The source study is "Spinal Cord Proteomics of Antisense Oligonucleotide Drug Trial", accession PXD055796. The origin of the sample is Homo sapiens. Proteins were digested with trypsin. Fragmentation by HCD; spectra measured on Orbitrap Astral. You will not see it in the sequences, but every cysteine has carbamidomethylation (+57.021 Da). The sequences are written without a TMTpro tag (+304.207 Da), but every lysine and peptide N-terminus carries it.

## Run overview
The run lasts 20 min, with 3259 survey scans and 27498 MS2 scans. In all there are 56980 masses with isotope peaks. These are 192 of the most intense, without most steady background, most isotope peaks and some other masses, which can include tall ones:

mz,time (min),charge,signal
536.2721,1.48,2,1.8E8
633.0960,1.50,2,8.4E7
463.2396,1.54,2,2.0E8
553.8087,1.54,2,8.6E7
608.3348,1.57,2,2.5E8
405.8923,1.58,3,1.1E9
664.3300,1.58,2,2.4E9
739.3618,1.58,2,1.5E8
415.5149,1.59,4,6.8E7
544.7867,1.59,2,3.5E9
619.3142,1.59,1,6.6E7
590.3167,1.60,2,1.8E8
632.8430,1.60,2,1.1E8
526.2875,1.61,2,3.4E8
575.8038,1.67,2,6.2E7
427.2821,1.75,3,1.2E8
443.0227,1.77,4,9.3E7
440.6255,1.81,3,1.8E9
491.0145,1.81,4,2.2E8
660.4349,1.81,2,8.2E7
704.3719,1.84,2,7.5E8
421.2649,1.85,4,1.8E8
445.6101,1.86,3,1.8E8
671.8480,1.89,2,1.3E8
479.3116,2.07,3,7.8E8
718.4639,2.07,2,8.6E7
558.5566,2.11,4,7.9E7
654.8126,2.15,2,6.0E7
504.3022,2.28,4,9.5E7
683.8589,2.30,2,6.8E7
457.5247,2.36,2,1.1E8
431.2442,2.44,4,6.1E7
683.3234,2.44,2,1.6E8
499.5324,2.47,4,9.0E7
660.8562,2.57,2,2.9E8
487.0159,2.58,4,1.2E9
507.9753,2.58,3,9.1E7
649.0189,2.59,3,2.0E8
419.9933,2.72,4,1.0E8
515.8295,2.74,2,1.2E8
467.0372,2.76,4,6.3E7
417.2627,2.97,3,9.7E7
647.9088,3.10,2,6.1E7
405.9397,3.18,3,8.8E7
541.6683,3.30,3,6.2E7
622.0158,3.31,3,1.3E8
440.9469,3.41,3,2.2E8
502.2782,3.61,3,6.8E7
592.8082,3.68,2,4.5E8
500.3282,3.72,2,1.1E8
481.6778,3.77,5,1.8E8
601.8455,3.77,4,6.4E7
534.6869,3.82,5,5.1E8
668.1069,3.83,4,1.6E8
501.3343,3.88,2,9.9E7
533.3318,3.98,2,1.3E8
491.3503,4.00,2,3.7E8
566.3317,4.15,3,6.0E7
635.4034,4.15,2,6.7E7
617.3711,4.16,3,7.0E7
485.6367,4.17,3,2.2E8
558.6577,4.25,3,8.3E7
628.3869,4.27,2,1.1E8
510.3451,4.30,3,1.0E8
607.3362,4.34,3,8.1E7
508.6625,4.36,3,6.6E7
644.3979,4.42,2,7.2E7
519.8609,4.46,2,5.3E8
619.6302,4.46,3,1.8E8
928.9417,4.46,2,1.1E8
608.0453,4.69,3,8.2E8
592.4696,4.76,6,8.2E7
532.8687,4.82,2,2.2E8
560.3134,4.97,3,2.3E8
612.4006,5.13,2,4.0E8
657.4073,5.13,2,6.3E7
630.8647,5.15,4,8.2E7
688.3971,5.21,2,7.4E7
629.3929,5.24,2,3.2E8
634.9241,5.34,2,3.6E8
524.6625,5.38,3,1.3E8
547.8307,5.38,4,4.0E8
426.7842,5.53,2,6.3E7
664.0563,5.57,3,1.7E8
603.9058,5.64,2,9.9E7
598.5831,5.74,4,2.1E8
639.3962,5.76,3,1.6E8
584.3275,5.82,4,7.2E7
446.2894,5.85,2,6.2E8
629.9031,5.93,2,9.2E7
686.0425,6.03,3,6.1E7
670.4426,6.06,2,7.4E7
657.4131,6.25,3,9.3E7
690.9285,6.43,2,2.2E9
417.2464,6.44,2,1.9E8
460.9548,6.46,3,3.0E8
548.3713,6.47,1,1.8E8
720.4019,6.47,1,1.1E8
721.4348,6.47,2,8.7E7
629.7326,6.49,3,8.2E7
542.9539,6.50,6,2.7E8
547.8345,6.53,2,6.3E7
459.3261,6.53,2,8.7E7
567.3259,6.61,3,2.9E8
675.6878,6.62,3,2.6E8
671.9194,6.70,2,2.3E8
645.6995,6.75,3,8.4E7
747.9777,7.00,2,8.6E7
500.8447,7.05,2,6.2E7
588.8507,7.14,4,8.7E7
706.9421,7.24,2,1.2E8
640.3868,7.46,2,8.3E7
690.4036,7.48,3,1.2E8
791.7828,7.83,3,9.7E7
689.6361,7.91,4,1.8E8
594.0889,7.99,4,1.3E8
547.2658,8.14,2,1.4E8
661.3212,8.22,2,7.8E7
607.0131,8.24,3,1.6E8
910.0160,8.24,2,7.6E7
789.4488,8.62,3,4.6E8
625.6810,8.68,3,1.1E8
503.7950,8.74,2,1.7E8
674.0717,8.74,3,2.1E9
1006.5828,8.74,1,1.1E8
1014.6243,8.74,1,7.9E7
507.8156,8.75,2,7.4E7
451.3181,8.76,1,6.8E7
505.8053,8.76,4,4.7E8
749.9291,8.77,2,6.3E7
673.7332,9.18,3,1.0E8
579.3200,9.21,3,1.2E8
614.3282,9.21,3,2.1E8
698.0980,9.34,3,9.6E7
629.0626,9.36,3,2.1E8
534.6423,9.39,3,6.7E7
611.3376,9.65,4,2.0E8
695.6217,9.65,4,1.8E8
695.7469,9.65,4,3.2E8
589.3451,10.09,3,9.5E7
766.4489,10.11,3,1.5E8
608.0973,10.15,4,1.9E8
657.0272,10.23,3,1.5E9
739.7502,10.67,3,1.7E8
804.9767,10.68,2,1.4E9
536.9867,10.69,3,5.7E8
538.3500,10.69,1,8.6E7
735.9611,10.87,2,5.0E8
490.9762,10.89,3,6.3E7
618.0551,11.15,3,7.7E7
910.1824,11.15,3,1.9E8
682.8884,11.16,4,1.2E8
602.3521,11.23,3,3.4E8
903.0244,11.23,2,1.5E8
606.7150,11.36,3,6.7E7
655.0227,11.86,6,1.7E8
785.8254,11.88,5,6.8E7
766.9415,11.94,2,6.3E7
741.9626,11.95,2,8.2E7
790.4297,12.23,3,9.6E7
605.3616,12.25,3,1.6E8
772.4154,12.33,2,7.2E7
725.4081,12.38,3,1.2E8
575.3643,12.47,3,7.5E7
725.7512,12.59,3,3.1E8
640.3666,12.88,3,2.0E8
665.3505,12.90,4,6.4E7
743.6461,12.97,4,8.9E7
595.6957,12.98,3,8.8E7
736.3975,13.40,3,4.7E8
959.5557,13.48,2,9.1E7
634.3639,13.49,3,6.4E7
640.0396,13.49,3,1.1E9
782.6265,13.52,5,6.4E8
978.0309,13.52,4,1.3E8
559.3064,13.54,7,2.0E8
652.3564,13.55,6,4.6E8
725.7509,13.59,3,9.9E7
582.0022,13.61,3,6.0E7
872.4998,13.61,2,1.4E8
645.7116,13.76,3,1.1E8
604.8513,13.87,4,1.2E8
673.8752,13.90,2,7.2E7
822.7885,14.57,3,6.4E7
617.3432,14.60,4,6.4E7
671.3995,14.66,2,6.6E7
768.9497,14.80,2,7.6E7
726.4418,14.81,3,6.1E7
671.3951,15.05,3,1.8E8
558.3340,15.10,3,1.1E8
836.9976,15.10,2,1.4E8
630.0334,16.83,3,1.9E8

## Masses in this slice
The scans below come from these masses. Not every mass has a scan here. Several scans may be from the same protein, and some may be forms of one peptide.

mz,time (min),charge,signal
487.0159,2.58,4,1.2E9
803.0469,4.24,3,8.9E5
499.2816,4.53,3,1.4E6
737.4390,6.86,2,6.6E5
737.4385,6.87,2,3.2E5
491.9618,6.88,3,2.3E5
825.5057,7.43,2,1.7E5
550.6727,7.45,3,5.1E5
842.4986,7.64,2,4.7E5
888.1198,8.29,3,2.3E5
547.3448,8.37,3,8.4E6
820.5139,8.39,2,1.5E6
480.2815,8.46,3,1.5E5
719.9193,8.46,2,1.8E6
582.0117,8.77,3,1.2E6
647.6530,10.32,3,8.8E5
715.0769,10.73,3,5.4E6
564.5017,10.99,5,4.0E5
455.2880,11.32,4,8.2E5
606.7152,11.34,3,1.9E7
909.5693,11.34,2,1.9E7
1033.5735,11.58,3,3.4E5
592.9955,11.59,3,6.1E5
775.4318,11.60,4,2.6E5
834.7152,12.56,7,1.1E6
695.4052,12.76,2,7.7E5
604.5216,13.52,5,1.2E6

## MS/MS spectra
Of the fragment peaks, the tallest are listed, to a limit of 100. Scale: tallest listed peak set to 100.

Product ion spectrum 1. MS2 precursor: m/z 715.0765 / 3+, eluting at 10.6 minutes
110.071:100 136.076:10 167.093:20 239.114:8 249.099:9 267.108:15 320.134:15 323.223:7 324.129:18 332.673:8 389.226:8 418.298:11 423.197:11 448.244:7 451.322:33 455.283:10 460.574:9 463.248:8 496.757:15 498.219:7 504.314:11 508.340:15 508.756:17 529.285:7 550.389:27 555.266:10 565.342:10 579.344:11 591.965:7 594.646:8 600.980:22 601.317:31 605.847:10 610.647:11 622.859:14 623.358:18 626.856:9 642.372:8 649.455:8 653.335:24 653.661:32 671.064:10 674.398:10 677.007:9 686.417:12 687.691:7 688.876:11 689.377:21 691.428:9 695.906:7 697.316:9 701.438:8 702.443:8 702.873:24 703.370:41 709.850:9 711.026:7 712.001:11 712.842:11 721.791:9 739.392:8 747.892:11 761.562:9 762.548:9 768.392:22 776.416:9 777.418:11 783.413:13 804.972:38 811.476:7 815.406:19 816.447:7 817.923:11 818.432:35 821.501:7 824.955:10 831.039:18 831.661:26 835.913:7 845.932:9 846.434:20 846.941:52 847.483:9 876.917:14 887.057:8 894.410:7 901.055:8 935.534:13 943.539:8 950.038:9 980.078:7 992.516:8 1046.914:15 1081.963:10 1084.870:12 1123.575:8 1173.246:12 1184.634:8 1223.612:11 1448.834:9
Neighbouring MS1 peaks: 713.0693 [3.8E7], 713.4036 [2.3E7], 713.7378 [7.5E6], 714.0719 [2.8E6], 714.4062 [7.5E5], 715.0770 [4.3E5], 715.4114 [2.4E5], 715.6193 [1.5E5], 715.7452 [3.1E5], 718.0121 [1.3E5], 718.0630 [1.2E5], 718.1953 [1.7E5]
Sequence: AQCIQ(deam)SMTRLVVK (moderate); alternatively AQCIQSMTRLVVK selected as M+1 (very weak)
The 1 Da shift has two readings: isotope or deamidation.
Source protein: Septin-4 (SEPTIN4, O43236), if the peptide is right
What each peak is (first sequence): y(1) at 451.322, b(2) at 504.314, y(2) at 550.389, y(3) at 649.455, b(10) 2+ at 747.892, y(4) at 762.548, b(4) at 777.418

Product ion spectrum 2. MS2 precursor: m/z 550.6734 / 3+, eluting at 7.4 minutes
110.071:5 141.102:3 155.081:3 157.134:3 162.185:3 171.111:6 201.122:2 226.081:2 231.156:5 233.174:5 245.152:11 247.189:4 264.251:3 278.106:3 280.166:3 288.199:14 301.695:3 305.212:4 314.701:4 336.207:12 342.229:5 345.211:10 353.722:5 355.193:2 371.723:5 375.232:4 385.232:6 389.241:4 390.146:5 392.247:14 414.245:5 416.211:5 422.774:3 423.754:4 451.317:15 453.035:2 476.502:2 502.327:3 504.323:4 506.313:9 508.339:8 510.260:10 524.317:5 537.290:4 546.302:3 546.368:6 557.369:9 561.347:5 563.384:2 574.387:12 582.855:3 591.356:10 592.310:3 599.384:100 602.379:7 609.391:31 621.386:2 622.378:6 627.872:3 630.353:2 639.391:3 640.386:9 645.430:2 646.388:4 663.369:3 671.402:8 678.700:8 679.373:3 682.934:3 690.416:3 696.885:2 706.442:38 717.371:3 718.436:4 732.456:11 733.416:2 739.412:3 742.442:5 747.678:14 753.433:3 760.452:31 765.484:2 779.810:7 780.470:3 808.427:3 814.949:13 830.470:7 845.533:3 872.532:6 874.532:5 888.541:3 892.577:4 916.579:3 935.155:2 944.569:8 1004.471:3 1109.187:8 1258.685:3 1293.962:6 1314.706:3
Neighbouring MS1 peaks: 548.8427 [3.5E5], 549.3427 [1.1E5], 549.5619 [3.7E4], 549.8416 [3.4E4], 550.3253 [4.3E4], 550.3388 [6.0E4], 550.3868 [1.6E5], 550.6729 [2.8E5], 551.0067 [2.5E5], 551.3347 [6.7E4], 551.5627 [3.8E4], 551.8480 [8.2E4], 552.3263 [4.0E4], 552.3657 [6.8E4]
Sequence: SPISALAPTGK (very strong)
Source protein: Vesicle-associated membrane protein-associated protein B/C (VAPB, O95292)
What each peak is: intact tag at 305.212, y(4)-NH3 2+ at 345.211, y(4) 2+ at 353.722, y(5) 2+ at 389.241, b(1) at 392.247, y(1) at 451.317, y(2) at 508.339, a(3) at 574.387, b(3) at 602.379, y(3) at 609.391, b(4)-H2O at 671.402, y(4) at 706.442, a(5) at 732.456, b(5)-H2O at 742.442, b(5) at 760.452, a(7) at 916.579, b(7) at 944.569

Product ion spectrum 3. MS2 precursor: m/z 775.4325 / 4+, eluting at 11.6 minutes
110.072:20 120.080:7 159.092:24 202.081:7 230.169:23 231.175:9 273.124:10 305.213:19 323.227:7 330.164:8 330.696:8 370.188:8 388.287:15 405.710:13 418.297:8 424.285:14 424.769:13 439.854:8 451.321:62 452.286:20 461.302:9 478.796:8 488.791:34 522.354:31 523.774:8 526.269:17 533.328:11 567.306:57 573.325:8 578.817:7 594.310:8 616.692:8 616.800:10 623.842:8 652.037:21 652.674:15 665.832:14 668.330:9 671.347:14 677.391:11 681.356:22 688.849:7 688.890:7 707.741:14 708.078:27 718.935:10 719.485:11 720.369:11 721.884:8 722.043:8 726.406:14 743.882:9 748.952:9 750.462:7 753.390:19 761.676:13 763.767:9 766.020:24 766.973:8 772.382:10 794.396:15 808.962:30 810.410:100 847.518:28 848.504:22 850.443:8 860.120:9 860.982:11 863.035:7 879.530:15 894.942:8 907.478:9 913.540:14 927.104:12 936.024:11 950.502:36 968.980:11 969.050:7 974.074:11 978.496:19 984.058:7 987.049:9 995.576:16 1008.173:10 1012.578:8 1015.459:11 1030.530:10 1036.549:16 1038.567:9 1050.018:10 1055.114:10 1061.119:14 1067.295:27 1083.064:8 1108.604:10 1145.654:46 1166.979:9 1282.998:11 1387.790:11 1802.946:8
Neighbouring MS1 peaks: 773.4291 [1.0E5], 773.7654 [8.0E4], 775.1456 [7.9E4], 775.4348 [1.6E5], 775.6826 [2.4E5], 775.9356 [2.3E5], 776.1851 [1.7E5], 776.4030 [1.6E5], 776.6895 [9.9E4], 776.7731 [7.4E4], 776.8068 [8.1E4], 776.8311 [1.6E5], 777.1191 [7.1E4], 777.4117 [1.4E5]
Sequence: FDWGPAPPTTFKPNSPDLAK (very strong)
Source protein: Protocadherin-9 (PCDH9, Q9HC56)
What each peak is: imm F at 120.080, imm W at 159.092, intact tag at 305.213, a(1) at 424.285, y(1) at 451.321, b(1) at 452.286, y(2) at 522.354, b(2) at 567.306, y(8) 2+ at 573.325, y(14) 3+ at 707.741, y(14) 3+ M+1 at 708.078, y(4) at 750.462, b(3) at 753.390, y(16) 3+ at 763.767, b(4) at 810.410, y(5) at 847.518, b(5) at 907.478, y(11) 2+ at 913.540, a(6) at 950.502, b(6) at 978.496, y(13) 2+ at 1012.578, y(14) 2+ at 1061.119, y(8) at 1145.654

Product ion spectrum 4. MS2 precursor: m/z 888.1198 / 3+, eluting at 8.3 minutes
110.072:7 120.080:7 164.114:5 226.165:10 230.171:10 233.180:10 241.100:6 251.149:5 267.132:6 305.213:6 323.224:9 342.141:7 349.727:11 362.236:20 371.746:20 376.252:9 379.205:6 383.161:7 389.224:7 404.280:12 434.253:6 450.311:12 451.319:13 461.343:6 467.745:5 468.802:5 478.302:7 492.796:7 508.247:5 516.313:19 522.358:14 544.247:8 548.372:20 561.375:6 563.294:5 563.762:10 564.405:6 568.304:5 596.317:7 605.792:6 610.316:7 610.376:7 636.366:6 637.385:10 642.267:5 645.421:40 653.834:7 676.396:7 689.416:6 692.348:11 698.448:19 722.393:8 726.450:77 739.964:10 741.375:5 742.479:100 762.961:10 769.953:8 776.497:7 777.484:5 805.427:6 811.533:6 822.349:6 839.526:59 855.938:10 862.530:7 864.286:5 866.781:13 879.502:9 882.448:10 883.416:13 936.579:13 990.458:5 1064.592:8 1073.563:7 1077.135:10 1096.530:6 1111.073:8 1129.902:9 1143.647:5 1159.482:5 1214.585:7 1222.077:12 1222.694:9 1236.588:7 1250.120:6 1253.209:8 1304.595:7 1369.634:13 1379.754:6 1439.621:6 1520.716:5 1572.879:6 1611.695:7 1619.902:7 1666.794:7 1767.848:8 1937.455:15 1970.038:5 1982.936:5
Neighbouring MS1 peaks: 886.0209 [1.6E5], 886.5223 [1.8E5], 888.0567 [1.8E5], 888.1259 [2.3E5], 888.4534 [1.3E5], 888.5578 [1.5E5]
Sequence: EEEIEVDSRVADNSFDAK selected as M+1 (moderate)
Source protein: Nucleolar and coiled-body phosphoprotein 1 (NOLC1, Q14978), if the peptide is right
What each peak is: imm F at 120.080, y(1) 2+ at 226.165, intact tag at 305.213, b(1) at 434.253, y(1) at 451.319, y(2) at 522.358, b(2) at 563.294, y(3) at 637.385, b(3) at 692.348, b(4) at 805.427, y(13)-NH3 2+ at 855.938, y(15) at 1970.038

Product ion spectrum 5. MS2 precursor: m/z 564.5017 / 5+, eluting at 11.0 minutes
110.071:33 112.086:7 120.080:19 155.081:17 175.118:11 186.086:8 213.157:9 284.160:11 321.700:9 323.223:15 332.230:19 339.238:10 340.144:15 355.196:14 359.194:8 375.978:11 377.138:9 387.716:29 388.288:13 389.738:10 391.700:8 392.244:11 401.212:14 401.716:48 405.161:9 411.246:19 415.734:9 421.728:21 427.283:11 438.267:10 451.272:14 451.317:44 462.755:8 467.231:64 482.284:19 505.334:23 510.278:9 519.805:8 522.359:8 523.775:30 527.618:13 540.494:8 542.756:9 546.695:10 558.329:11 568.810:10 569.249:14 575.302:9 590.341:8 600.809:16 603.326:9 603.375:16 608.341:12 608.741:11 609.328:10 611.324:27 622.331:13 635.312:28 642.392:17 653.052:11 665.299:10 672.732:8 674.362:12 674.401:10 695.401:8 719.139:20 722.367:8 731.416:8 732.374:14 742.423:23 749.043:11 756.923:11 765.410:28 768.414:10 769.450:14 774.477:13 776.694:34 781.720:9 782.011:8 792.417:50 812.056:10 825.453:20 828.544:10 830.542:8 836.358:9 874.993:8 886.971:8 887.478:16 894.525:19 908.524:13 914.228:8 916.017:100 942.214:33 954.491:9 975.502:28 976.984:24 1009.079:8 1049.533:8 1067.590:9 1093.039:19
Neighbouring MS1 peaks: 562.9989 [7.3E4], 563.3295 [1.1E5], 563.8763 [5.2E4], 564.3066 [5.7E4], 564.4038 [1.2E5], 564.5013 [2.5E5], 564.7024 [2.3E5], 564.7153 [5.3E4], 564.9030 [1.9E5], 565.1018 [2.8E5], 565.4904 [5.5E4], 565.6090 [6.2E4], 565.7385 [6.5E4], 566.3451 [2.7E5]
Sequence: SLHCMIPGIVAMHIETLEAVHR (very strong)
Source protein: Myotubularin-related protein 13 (SBF2, Q86WG5)
What each peak is: imm H at 110.071, imm R-NH3 at 112.086, y(1) at 175.118, b(3) 2+ at 321.700, internal-AMH at 340.144, b(1) at 392.244, b(4) 2+ at 401.716, internal-CMI at 405.161, y(3) at 411.246, internal-PGIVA at 438.267, b(5) 2+ at 467.231, y(4) at 482.284, b(2) at 505.334, b(6) 2+ at 523.775, b(8) 2+ at 600.809, y(5) at 611.324, b(14) 3+ at 622.331, b(3) at 642.392, y(7) at 825.453, y(16) 2+ at 886.971, y(16) 2+ M+1 at 887.478, y(8) at 954.491, y(9) at 1067.590

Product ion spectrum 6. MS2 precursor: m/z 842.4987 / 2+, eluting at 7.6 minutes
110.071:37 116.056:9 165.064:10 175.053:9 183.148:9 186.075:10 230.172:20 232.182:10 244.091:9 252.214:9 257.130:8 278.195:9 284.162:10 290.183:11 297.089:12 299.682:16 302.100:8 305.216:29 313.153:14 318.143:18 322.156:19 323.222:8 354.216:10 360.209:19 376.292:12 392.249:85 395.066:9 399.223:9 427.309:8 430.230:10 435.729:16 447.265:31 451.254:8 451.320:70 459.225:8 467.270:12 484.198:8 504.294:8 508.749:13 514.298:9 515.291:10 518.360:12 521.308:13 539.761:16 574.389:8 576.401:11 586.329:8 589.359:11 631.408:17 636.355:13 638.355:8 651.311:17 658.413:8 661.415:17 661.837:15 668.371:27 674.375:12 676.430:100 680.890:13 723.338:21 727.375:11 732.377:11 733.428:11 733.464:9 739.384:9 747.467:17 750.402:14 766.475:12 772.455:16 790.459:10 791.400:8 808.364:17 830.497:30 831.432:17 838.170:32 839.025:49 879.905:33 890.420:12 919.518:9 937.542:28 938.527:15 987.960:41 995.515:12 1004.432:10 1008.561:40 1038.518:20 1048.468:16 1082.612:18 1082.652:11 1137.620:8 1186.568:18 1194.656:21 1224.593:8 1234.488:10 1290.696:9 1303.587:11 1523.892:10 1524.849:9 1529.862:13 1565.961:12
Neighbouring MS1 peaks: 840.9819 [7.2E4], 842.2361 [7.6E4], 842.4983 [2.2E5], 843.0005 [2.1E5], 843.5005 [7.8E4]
Sequence: SPLSTFAPQK (very strong)
Source protein: Protocadherin-9 (PCDH9, Q9HC56)
What each peak is: intact tag at 305.216, b(1) at 392.249, internal-PLST at 399.223, y(1) at 451.320, a(3) at 574.389, y(9)-NH3 2+ at 638.355, y(3) at 676.430, y(4) at 747.467, b(5)-H2O at 772.455, b(5) at 790.459, b(6)-H2O at 919.518, b(6) at 937.542, b(7) at 1008.561, y(7) at 1082.612

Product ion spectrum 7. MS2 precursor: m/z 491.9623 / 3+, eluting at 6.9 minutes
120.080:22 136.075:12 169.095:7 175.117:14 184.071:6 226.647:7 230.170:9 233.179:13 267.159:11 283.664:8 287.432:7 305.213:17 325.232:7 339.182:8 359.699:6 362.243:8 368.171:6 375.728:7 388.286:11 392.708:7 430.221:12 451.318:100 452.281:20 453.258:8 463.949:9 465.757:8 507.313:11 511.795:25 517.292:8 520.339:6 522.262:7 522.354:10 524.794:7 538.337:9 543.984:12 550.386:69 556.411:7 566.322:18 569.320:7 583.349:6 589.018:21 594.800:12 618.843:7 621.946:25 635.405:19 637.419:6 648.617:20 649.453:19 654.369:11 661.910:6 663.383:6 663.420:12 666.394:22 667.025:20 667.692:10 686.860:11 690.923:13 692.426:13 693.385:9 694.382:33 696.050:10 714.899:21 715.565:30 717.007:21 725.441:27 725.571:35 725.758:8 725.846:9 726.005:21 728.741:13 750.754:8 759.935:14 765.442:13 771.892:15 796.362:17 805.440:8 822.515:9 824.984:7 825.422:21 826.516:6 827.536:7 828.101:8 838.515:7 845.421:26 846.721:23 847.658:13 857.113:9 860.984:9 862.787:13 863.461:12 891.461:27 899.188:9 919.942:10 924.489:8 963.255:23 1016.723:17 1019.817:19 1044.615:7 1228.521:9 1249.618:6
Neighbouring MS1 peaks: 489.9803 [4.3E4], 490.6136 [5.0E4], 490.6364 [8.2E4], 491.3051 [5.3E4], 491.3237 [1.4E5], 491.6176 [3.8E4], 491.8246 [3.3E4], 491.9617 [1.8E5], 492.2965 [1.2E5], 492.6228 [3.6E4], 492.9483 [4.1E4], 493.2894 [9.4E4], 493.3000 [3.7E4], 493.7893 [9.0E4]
Sequence: FNQMVVK (very strong)
Source protein: Rho-associated protein kinase 1 (ROCK1, Q13464)
What each peak is: imm F at 120.080, intact tag at 305.213, y(3) 2+ at 325.232, y(1) at 451.318, b(1) at 452.281, y(6) 2+ at 511.795, y(2) at 550.386, b(2) at 566.322, y(3) at 649.453, b(3) at 694.382, b(4) at 825.422, b(5) at 924.489

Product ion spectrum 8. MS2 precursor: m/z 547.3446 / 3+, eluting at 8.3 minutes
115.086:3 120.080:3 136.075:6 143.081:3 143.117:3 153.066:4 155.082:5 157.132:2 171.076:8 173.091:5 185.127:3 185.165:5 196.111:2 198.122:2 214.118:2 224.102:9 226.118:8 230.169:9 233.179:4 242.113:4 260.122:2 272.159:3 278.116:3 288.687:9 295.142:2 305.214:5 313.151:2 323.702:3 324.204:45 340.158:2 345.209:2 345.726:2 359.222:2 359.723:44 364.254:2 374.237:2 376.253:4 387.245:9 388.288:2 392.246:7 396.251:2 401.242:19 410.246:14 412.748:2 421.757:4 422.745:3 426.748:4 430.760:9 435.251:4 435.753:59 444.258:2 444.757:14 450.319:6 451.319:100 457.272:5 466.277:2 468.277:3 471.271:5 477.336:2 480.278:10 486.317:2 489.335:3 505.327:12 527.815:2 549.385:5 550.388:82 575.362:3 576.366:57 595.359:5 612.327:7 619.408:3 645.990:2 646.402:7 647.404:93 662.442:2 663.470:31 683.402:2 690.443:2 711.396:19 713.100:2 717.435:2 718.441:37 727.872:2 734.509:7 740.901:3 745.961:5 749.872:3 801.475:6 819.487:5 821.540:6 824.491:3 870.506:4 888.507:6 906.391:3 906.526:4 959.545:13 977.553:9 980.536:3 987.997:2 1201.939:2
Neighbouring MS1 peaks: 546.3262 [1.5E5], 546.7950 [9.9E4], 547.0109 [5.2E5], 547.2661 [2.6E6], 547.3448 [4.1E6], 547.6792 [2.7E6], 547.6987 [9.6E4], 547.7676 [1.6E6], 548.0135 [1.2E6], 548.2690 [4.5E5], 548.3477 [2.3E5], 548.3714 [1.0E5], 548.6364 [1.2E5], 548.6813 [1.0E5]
Sequence: SIAAATSALVK (very strong)
Source protein: Talin-1 (TLN1, Q9Y490) (or a close relative)
What each peak is: internal-AA-CO at 115.086, internal-AA at 143.081, internal-AT-H2O at 155.082, internal-IA-CO at 157.132, internal-AT at 173.091, internal-IA at 185.127, internal-AAA at 214.118, internal-ATS-H2O at 242.113, internal-ATS at 260.122, internal-SAL at 272.159, intact tag at 305.214, a(1) at 364.254, b(1) at 392.246, y(1) at 451.319, a(2) at 477.336, b(2) at 505.327, y(2) at 550.388, b(3) at 576.366, a(4) at 619.408, b(4) at 647.404, y(3) at 663.470, a(5) at 690.443, b(5) at 718.441, y(4) at 734.509, b(6)-H2O at 801.475, b(6) at 819.487, y(5) at 821.540, b(7)-H2O at 888.507, b(7) at 906.526, b(8)-H2O at 959.545, b(8) at 977.553

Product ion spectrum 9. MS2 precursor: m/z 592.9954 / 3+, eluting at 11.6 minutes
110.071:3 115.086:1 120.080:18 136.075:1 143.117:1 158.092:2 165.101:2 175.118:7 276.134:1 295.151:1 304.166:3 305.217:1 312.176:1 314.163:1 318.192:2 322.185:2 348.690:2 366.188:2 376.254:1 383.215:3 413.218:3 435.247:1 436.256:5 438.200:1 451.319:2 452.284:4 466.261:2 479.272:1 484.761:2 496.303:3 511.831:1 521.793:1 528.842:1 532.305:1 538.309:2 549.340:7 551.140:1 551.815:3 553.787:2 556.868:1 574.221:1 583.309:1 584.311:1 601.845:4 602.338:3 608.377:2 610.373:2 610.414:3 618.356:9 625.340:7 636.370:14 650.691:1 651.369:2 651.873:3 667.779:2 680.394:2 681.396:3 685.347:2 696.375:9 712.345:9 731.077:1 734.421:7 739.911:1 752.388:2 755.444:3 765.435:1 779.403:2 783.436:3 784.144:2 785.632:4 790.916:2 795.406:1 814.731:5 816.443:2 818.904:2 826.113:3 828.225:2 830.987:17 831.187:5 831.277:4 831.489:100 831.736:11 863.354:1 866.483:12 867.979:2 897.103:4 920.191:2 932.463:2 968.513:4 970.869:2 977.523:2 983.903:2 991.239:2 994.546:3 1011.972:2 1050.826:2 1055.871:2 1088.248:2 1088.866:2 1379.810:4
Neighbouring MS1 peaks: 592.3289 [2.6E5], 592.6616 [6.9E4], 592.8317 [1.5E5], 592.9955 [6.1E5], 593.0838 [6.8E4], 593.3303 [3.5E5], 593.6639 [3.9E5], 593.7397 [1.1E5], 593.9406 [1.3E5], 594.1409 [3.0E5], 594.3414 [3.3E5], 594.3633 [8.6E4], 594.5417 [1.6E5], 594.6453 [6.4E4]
Sequence: MLSFQGLAELAHR (very strong)
Source protein: UDP-N-acetylglucosamine--peptide N-acetylglucosaminyltransferase 110 kDa subunit (OGT, O15294)
What each peak is: imm H at 110.071, imm F at 120.080, y(1)-NH3 at 158.092, y(1) at 175.118, y(2)-NH3 at 295.151, y(5)-H2O 2+ at 304.166, y(2) at 312.176, internal-LAH at 322.185, y(6) 2+ at 348.690, y(3)-NH3 at 366.188, y(3) at 383.215, b(1) at 436.256, y(4)-NH3 at 479.272, y(4) at 496.303, b(2) at 549.340, a(3) at 608.377, b(3)-H2O at 618.356, y(5) at 625.340, b(3) at 636.370, y(6) at 696.375, a(4) at 755.444, b(4)-H2O at 765.435, b(4) at 783.436, y(8) at 866.483, b(6) at 968.513, y(9)-NH3 at 977.523, y(9) at 994.546

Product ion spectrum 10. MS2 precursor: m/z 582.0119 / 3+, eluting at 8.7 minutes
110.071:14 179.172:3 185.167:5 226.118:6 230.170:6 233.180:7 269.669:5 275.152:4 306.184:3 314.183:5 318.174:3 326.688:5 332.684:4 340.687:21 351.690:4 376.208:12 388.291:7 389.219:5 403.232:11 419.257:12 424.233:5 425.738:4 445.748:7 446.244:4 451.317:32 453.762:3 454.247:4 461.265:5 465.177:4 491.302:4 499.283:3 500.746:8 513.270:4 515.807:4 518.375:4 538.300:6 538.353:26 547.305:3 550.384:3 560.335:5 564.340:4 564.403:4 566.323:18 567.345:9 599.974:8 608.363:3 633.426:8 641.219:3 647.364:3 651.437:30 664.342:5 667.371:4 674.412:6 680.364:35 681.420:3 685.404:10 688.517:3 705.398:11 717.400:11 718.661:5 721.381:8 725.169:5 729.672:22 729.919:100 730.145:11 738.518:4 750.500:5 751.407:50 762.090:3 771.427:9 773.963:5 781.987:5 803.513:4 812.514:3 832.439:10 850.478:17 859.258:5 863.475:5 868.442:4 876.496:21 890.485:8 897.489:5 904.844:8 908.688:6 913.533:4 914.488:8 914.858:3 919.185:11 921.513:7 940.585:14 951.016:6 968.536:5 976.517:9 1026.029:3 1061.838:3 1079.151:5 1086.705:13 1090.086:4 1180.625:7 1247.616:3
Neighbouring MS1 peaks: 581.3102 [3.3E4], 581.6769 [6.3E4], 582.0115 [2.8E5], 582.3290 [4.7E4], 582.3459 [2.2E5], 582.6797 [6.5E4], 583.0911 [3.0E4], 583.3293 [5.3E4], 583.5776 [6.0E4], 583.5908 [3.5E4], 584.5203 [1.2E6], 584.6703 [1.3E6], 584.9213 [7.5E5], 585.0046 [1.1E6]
Sequence: NFNAVGSVLSK (very strong)
Source protein: Vacuolar protein sorting-associated protein 33A (VPS33A, Q96AX1)
What each peak is: b(1) at 419.257, y(1) at 451.317, y(2) at 538.353, b(2) at 566.323, y(3)-H2O at 633.426, y(3) at 651.437, b(3) at 680.364, y(4) at 750.500, b(4) at 751.407, b(5) at 850.478, b(6)-NH3 at 890.485, b(7)-H2O at 976.517

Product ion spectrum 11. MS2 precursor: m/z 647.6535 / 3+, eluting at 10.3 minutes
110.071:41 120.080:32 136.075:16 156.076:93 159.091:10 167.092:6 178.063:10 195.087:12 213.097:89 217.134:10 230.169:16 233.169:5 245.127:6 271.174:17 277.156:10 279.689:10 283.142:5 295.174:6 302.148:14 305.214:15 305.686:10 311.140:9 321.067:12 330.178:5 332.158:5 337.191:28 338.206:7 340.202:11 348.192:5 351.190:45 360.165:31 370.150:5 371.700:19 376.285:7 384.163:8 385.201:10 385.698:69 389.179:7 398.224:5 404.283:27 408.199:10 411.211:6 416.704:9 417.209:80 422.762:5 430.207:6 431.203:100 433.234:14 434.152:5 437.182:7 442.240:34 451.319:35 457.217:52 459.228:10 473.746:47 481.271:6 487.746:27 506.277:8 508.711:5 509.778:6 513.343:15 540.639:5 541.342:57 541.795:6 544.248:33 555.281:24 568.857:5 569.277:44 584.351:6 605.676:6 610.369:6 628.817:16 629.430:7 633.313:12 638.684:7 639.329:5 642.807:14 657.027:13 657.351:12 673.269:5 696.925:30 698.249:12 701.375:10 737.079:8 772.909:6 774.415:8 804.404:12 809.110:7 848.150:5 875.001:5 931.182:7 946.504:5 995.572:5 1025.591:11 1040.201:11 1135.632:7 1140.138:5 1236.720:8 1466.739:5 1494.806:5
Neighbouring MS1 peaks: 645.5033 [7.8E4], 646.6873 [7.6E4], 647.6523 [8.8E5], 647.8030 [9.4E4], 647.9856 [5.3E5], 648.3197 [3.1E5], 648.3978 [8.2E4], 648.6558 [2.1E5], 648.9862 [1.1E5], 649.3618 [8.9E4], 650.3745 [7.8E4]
Sequence: VHCCLYFISPFGH (very strong)
Source protein: Septin-4 (SEPTIN4, O43236) (or a close relative)
What each peak is: imm H at 110.071, imm F at 120.080, imm Y at 136.075, y(1) at 156.076, y(2)-H2O at 195.087, y(2) at 213.097, internal-PF-CO at 217.134, internal-PF at 245.127, b(2) 2+ at 271.174, internal-LY at 277.156, internal-YF-CO at 283.142, internal-PFG at 302.148, intact tag at 305.214, internal-YF at 311.140, internal-CC at 321.067, internal-FIS-H2O at 330.178, internal-SPF at 332.158, internal-FIS at 348.192, b(3) 2+ at 351.190, y(3) at 360.165, a(1) at 376.285, internal-SPFG at 389.179, b(1) at 404.283, b(4) 2+ at 431.203, internal-CCL at 434.152, internal-CLY at 437.182, y(4) at 457.217, b(5) 2+ at 487.746, a(2) at 513.343, b(2) at 541.342, y(5) at 544.248, b(6) 2+ at 569.277, y(6)-H2O at 639.329, b(7) 2+ at 642.807, b(3) at 701.375, y(7) at 804.404, b(9)-H2O at 1466.739

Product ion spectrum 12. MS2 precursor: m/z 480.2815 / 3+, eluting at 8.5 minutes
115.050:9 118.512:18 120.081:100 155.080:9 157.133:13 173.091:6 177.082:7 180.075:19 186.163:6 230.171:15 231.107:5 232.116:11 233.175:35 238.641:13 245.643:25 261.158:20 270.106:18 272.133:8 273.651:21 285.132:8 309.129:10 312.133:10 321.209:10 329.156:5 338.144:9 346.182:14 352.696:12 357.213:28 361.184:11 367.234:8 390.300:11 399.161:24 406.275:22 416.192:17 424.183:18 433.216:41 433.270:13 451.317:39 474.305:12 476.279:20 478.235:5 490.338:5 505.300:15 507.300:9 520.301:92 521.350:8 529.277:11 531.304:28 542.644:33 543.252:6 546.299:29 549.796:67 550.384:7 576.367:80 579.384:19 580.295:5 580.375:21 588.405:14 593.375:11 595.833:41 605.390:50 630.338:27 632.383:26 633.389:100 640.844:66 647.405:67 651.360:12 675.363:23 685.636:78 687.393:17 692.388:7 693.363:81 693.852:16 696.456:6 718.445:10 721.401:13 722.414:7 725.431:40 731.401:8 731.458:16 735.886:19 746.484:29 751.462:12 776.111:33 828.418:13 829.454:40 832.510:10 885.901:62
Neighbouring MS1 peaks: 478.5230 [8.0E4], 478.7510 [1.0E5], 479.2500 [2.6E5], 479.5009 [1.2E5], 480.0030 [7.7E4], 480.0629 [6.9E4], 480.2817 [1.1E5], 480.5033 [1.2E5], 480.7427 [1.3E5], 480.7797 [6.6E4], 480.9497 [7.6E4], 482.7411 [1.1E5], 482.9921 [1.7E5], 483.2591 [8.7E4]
Sequence: TNLIFLSGNR (very strong)
Source protein: Alanyl-tRNA editing protein Aarsd1 (AARSD1, Q9BTE6)
What each peak is: imm F at 120.081, y(2)-NH3 at 272.133, y(5) 2+ at 273.651, y(3)-NH3 at 329.156, y(3) at 346.182, y(4)-NH3 at 416.192, y(4) at 433.216, b(2) at 520.301, y(5)-NH3 at 529.277, y(5) at 546.299, a(3) at 605.390, b(3) at 633.389, y(6)-H2O at 675.363, y(6) at 693.363, b(4) at 746.484

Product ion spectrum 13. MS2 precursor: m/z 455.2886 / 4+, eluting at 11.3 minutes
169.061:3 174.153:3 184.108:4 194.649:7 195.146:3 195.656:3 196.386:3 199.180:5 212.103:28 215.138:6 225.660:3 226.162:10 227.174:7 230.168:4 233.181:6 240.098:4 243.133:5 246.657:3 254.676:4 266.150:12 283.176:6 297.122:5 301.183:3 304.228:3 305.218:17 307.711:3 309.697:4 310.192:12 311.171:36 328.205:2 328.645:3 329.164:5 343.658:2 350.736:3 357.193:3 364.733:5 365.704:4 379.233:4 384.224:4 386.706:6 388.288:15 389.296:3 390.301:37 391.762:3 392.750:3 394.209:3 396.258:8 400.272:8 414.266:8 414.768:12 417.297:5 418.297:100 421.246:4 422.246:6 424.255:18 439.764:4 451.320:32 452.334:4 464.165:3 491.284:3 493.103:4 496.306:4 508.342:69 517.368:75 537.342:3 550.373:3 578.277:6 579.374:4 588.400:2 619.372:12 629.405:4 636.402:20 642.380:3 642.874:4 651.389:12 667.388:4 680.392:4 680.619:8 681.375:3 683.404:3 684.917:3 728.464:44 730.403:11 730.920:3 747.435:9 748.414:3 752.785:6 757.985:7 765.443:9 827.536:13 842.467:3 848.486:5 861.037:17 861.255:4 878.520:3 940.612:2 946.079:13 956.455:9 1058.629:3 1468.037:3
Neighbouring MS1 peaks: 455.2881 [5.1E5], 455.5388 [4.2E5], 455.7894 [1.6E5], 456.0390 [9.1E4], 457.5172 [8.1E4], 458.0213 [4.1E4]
Sequence: IVPNVLLEQGK (very strong)
Source protein: Citrate synthase, mitochondrial (CS, O75390)
What each peak is: internal-PN-CO at 184.108, internal-LL-CO at 199.180, internal-PN at 212.103, internal-LE-CO at 215.138, y(1) 2+ at 226.162, internal-LL at 227.174, internal-LE at 243.133, y(2) 2+ at 254.676, y(3)-NH3 2+ at 310.192, internal-VPN at 311.171, a(1) at 390.301, b(1) at 418.297, internal-PNVL at 424.255, y(5) 2+ at 439.764, y(1) at 451.320, y(6) 2+ at 496.306, y(2) at 508.342, b(2) at 517.368, internal-PNVLL at 537.342, y(3)-NH3 at 619.372, y(3) at 636.402, y(9)-H2O 2+ at 642.380, y(9)-NH3 2+ at 642.874, y(9) 2+ at 651.389, b(4) at 728.464, y(4)-H2O at 747.435, y(4)-NH3 at 748.414, y(4) at 765.443, b(5) at 827.536, y(5) at 878.520, b(6) at 940.612

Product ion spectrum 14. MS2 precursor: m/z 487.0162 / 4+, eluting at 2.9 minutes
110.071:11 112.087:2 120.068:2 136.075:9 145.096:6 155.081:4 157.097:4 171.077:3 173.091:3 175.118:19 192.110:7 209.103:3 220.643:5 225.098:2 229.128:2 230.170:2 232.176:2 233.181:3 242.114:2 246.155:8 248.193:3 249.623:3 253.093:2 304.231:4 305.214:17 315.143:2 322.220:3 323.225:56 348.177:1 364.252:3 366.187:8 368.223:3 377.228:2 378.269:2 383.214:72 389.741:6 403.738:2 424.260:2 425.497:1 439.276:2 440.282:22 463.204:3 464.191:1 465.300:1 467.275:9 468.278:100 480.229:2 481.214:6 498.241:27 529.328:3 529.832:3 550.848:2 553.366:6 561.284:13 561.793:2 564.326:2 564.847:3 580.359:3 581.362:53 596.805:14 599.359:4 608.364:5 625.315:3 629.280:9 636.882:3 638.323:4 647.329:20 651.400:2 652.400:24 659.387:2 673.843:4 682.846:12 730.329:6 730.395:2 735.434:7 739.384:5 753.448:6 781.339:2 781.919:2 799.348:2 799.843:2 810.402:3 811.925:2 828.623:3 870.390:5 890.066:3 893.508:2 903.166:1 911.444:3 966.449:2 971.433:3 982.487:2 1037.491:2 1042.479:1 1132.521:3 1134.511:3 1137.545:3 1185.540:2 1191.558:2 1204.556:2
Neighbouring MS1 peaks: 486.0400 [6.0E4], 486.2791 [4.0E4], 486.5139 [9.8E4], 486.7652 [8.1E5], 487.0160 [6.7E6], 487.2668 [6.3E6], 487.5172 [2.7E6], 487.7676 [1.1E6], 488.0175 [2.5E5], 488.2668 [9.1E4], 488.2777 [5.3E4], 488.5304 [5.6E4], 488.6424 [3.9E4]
Sequence: unassigned

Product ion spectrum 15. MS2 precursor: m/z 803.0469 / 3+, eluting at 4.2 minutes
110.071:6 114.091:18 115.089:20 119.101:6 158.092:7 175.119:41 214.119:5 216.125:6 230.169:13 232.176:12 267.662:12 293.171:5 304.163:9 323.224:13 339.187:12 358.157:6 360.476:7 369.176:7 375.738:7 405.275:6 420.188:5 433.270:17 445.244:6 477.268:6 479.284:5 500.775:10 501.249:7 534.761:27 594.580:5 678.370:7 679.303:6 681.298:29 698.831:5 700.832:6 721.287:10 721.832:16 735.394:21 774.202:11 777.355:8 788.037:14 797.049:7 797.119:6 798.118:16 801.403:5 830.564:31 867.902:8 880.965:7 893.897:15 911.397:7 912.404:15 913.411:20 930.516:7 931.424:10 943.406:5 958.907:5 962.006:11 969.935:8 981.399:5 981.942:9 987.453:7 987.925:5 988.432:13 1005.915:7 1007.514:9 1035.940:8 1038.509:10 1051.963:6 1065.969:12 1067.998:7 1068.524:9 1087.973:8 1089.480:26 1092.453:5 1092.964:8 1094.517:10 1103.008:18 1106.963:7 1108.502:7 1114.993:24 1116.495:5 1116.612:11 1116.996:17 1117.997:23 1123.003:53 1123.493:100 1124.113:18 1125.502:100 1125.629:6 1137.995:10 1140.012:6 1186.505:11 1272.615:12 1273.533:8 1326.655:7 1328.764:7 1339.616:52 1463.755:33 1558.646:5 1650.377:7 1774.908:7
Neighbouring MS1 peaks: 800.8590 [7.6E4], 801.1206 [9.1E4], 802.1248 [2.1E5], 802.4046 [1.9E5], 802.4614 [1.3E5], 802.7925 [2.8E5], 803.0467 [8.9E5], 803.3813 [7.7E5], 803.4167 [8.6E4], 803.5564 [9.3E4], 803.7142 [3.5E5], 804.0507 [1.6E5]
Sequence: QTSGGPVDASSEYQQELER + a sodium ion in place of a proton (+21.982 Da) (site open) (weak)
Source protein: ATP synthase peripheral stalk subunit F6, mitochondrial (ATP5PF, P18859), if the peptide is right
What each peak is: y(1)-NH3 at 158.092, y(1) at 175.119, y(2) at 304.163, a(1) at 405.275, b(1) at 433.270, b(4) at 678.370, b(5) at 735.394, prec-H2O 3+ at 797.049, y(16) 2+ at 893.897, y(18) 2+ at 987.925, b(8) at 1068.524, y(8) at 1094.517, y(11) at 1339.616, y(13)-NH3 at 1558.646

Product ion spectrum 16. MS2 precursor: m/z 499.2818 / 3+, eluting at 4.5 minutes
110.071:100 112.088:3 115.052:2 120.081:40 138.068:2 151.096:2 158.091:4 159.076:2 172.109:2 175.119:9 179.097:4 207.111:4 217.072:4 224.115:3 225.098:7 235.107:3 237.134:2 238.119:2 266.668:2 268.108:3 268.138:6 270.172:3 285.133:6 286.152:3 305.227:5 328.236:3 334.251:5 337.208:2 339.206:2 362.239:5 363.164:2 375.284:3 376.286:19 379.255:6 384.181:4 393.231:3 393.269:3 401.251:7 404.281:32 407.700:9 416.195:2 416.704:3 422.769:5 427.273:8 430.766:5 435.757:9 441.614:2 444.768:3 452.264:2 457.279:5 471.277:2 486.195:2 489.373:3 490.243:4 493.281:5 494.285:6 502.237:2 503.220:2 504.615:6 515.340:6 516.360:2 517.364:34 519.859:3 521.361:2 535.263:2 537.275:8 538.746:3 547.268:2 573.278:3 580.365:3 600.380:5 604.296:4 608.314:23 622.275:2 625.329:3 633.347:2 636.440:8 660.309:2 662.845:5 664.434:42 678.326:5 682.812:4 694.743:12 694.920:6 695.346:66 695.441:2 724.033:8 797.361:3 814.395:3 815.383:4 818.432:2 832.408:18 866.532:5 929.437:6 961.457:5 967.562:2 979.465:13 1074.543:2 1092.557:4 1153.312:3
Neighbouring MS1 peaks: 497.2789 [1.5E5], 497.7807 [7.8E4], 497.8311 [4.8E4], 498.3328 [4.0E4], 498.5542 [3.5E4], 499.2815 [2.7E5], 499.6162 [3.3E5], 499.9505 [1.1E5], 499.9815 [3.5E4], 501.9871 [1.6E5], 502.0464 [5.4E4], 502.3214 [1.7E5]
Sequence: VLFHSASFQR (very strong)
Source protein: Myotubularin-related protein 13 (SBF2, Q86WG5)
What each peak is: imm H at 110.071, imm R-NH3 at 112.088, imm F at 120.081, y(1)-NH3 at 158.091, internal-SA at 159.076, y(1) at 175.119, internal-SF-CO at 207.111, internal-HS at 225.098, internal-SF at 235.107, internal-FH at 285.133, y(2)-NH3 at 286.152, internal-SFQ at 363.164, a(1) at 376.286, b(4) 2+ at 401.251, b(1) at 404.281, y(7)-H2O 2+ at 407.700, y(7) 2+ at 416.704, b(5)-H2O 2+ at 435.757, b(5) 2+ at 444.768, b(6)-H2O 2+ at 471.277, a(2) at 489.373, y(8) 2+ at 490.243, prec-H2O 3+ at 493.281, b(2) at 517.364, y(4) at 537.275, y(5) at 608.314, a(3) at 636.440, b(3) at 664.434, y(6)-NH3 at 678.326, y(6) at 695.346, y(7)-H2O at 814.395, y(7)-NH3 at 815.383, y(7) at 832.408, y(8)-H2O at 961.457, y(8) at 979.465, y(9)-H2O at 1074.543, y(9) at 1092.557

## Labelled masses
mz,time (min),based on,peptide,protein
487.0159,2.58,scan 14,no label,-
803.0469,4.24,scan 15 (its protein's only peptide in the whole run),QTSGGPVDASSEYQQELER + a sodium ion in place of a proton (+21.982 Da) (site open) (only a guess),"ATP5PF, if the peptide is right (rests on one peptide)"
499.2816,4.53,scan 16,VLFHSASFQR,SBF2
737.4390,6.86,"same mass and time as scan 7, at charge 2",FNQMVVK,ROCK1
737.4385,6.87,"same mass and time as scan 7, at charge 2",FNQMVVK,ROCK1
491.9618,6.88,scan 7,FNQMVVK,ROCK1
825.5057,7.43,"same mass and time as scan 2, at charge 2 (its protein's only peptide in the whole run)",SPISALAPTGK,VAPB (rests on one peptide)
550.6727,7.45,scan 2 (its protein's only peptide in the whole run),SPISALAPTGK,VAPB (rests on one peptide)
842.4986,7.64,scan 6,SPLSTFAPQK,PCDH9
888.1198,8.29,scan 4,EEEIEVDSRVADNSFDAK selected as M+1 (uncertain),"NOLC1, if the peptide is right"
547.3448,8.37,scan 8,SIAAATSALVK,TLN1 (or a close relative)
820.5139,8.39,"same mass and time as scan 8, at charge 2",SIAAATSALVK,TLN1 (or a close relative)
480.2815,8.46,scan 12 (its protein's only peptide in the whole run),TNLIFLSGNR,AARSD1 (rests on one peptide)
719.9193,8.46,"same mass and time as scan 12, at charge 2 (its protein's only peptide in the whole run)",TNLIFLSGNR,AARSD1 (rests on one peptide)
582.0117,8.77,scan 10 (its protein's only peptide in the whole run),NFNAVGSVLSK,VPS33A (rests on one peptide)
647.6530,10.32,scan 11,VHCCLYFISPFGH,SEPTIN4 (or a close relative)
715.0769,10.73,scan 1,AQCIQ(deam)SMTRLVVK (uncertain),"SEPTIN4, if the peptide is right"
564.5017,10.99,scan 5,SLHCMIPGIVAMHIETLEAVHR,SBF2
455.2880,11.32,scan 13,IVPNVLLEQGK,CS
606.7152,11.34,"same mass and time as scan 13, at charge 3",IVPNVLLEQGK,CS
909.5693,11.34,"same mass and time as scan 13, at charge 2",IVPNVLLEQGK,CS
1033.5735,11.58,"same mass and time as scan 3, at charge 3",FDWGPAPPTTFKPNSPDLAK,PCDH9
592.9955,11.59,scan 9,MLSFQGLAELAHR,OGT
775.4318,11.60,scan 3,FDWGPAPPTTFKPNSPDLAK,PCDH9
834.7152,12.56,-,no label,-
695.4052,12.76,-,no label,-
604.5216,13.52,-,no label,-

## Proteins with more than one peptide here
- Scans 3 and 6: 2 peptides of Protocadherin-9 (PCDH9, Q9HC56). These scans cover residues 918-937 and 1156-1165 of its 1237 residues.
- Scans 5 and 16: 2 peptides of Myotubularin-related protein 13 (SBF2, Q86WG5). These scans cover residues 224-233 and 839-860 of its 1849 residues.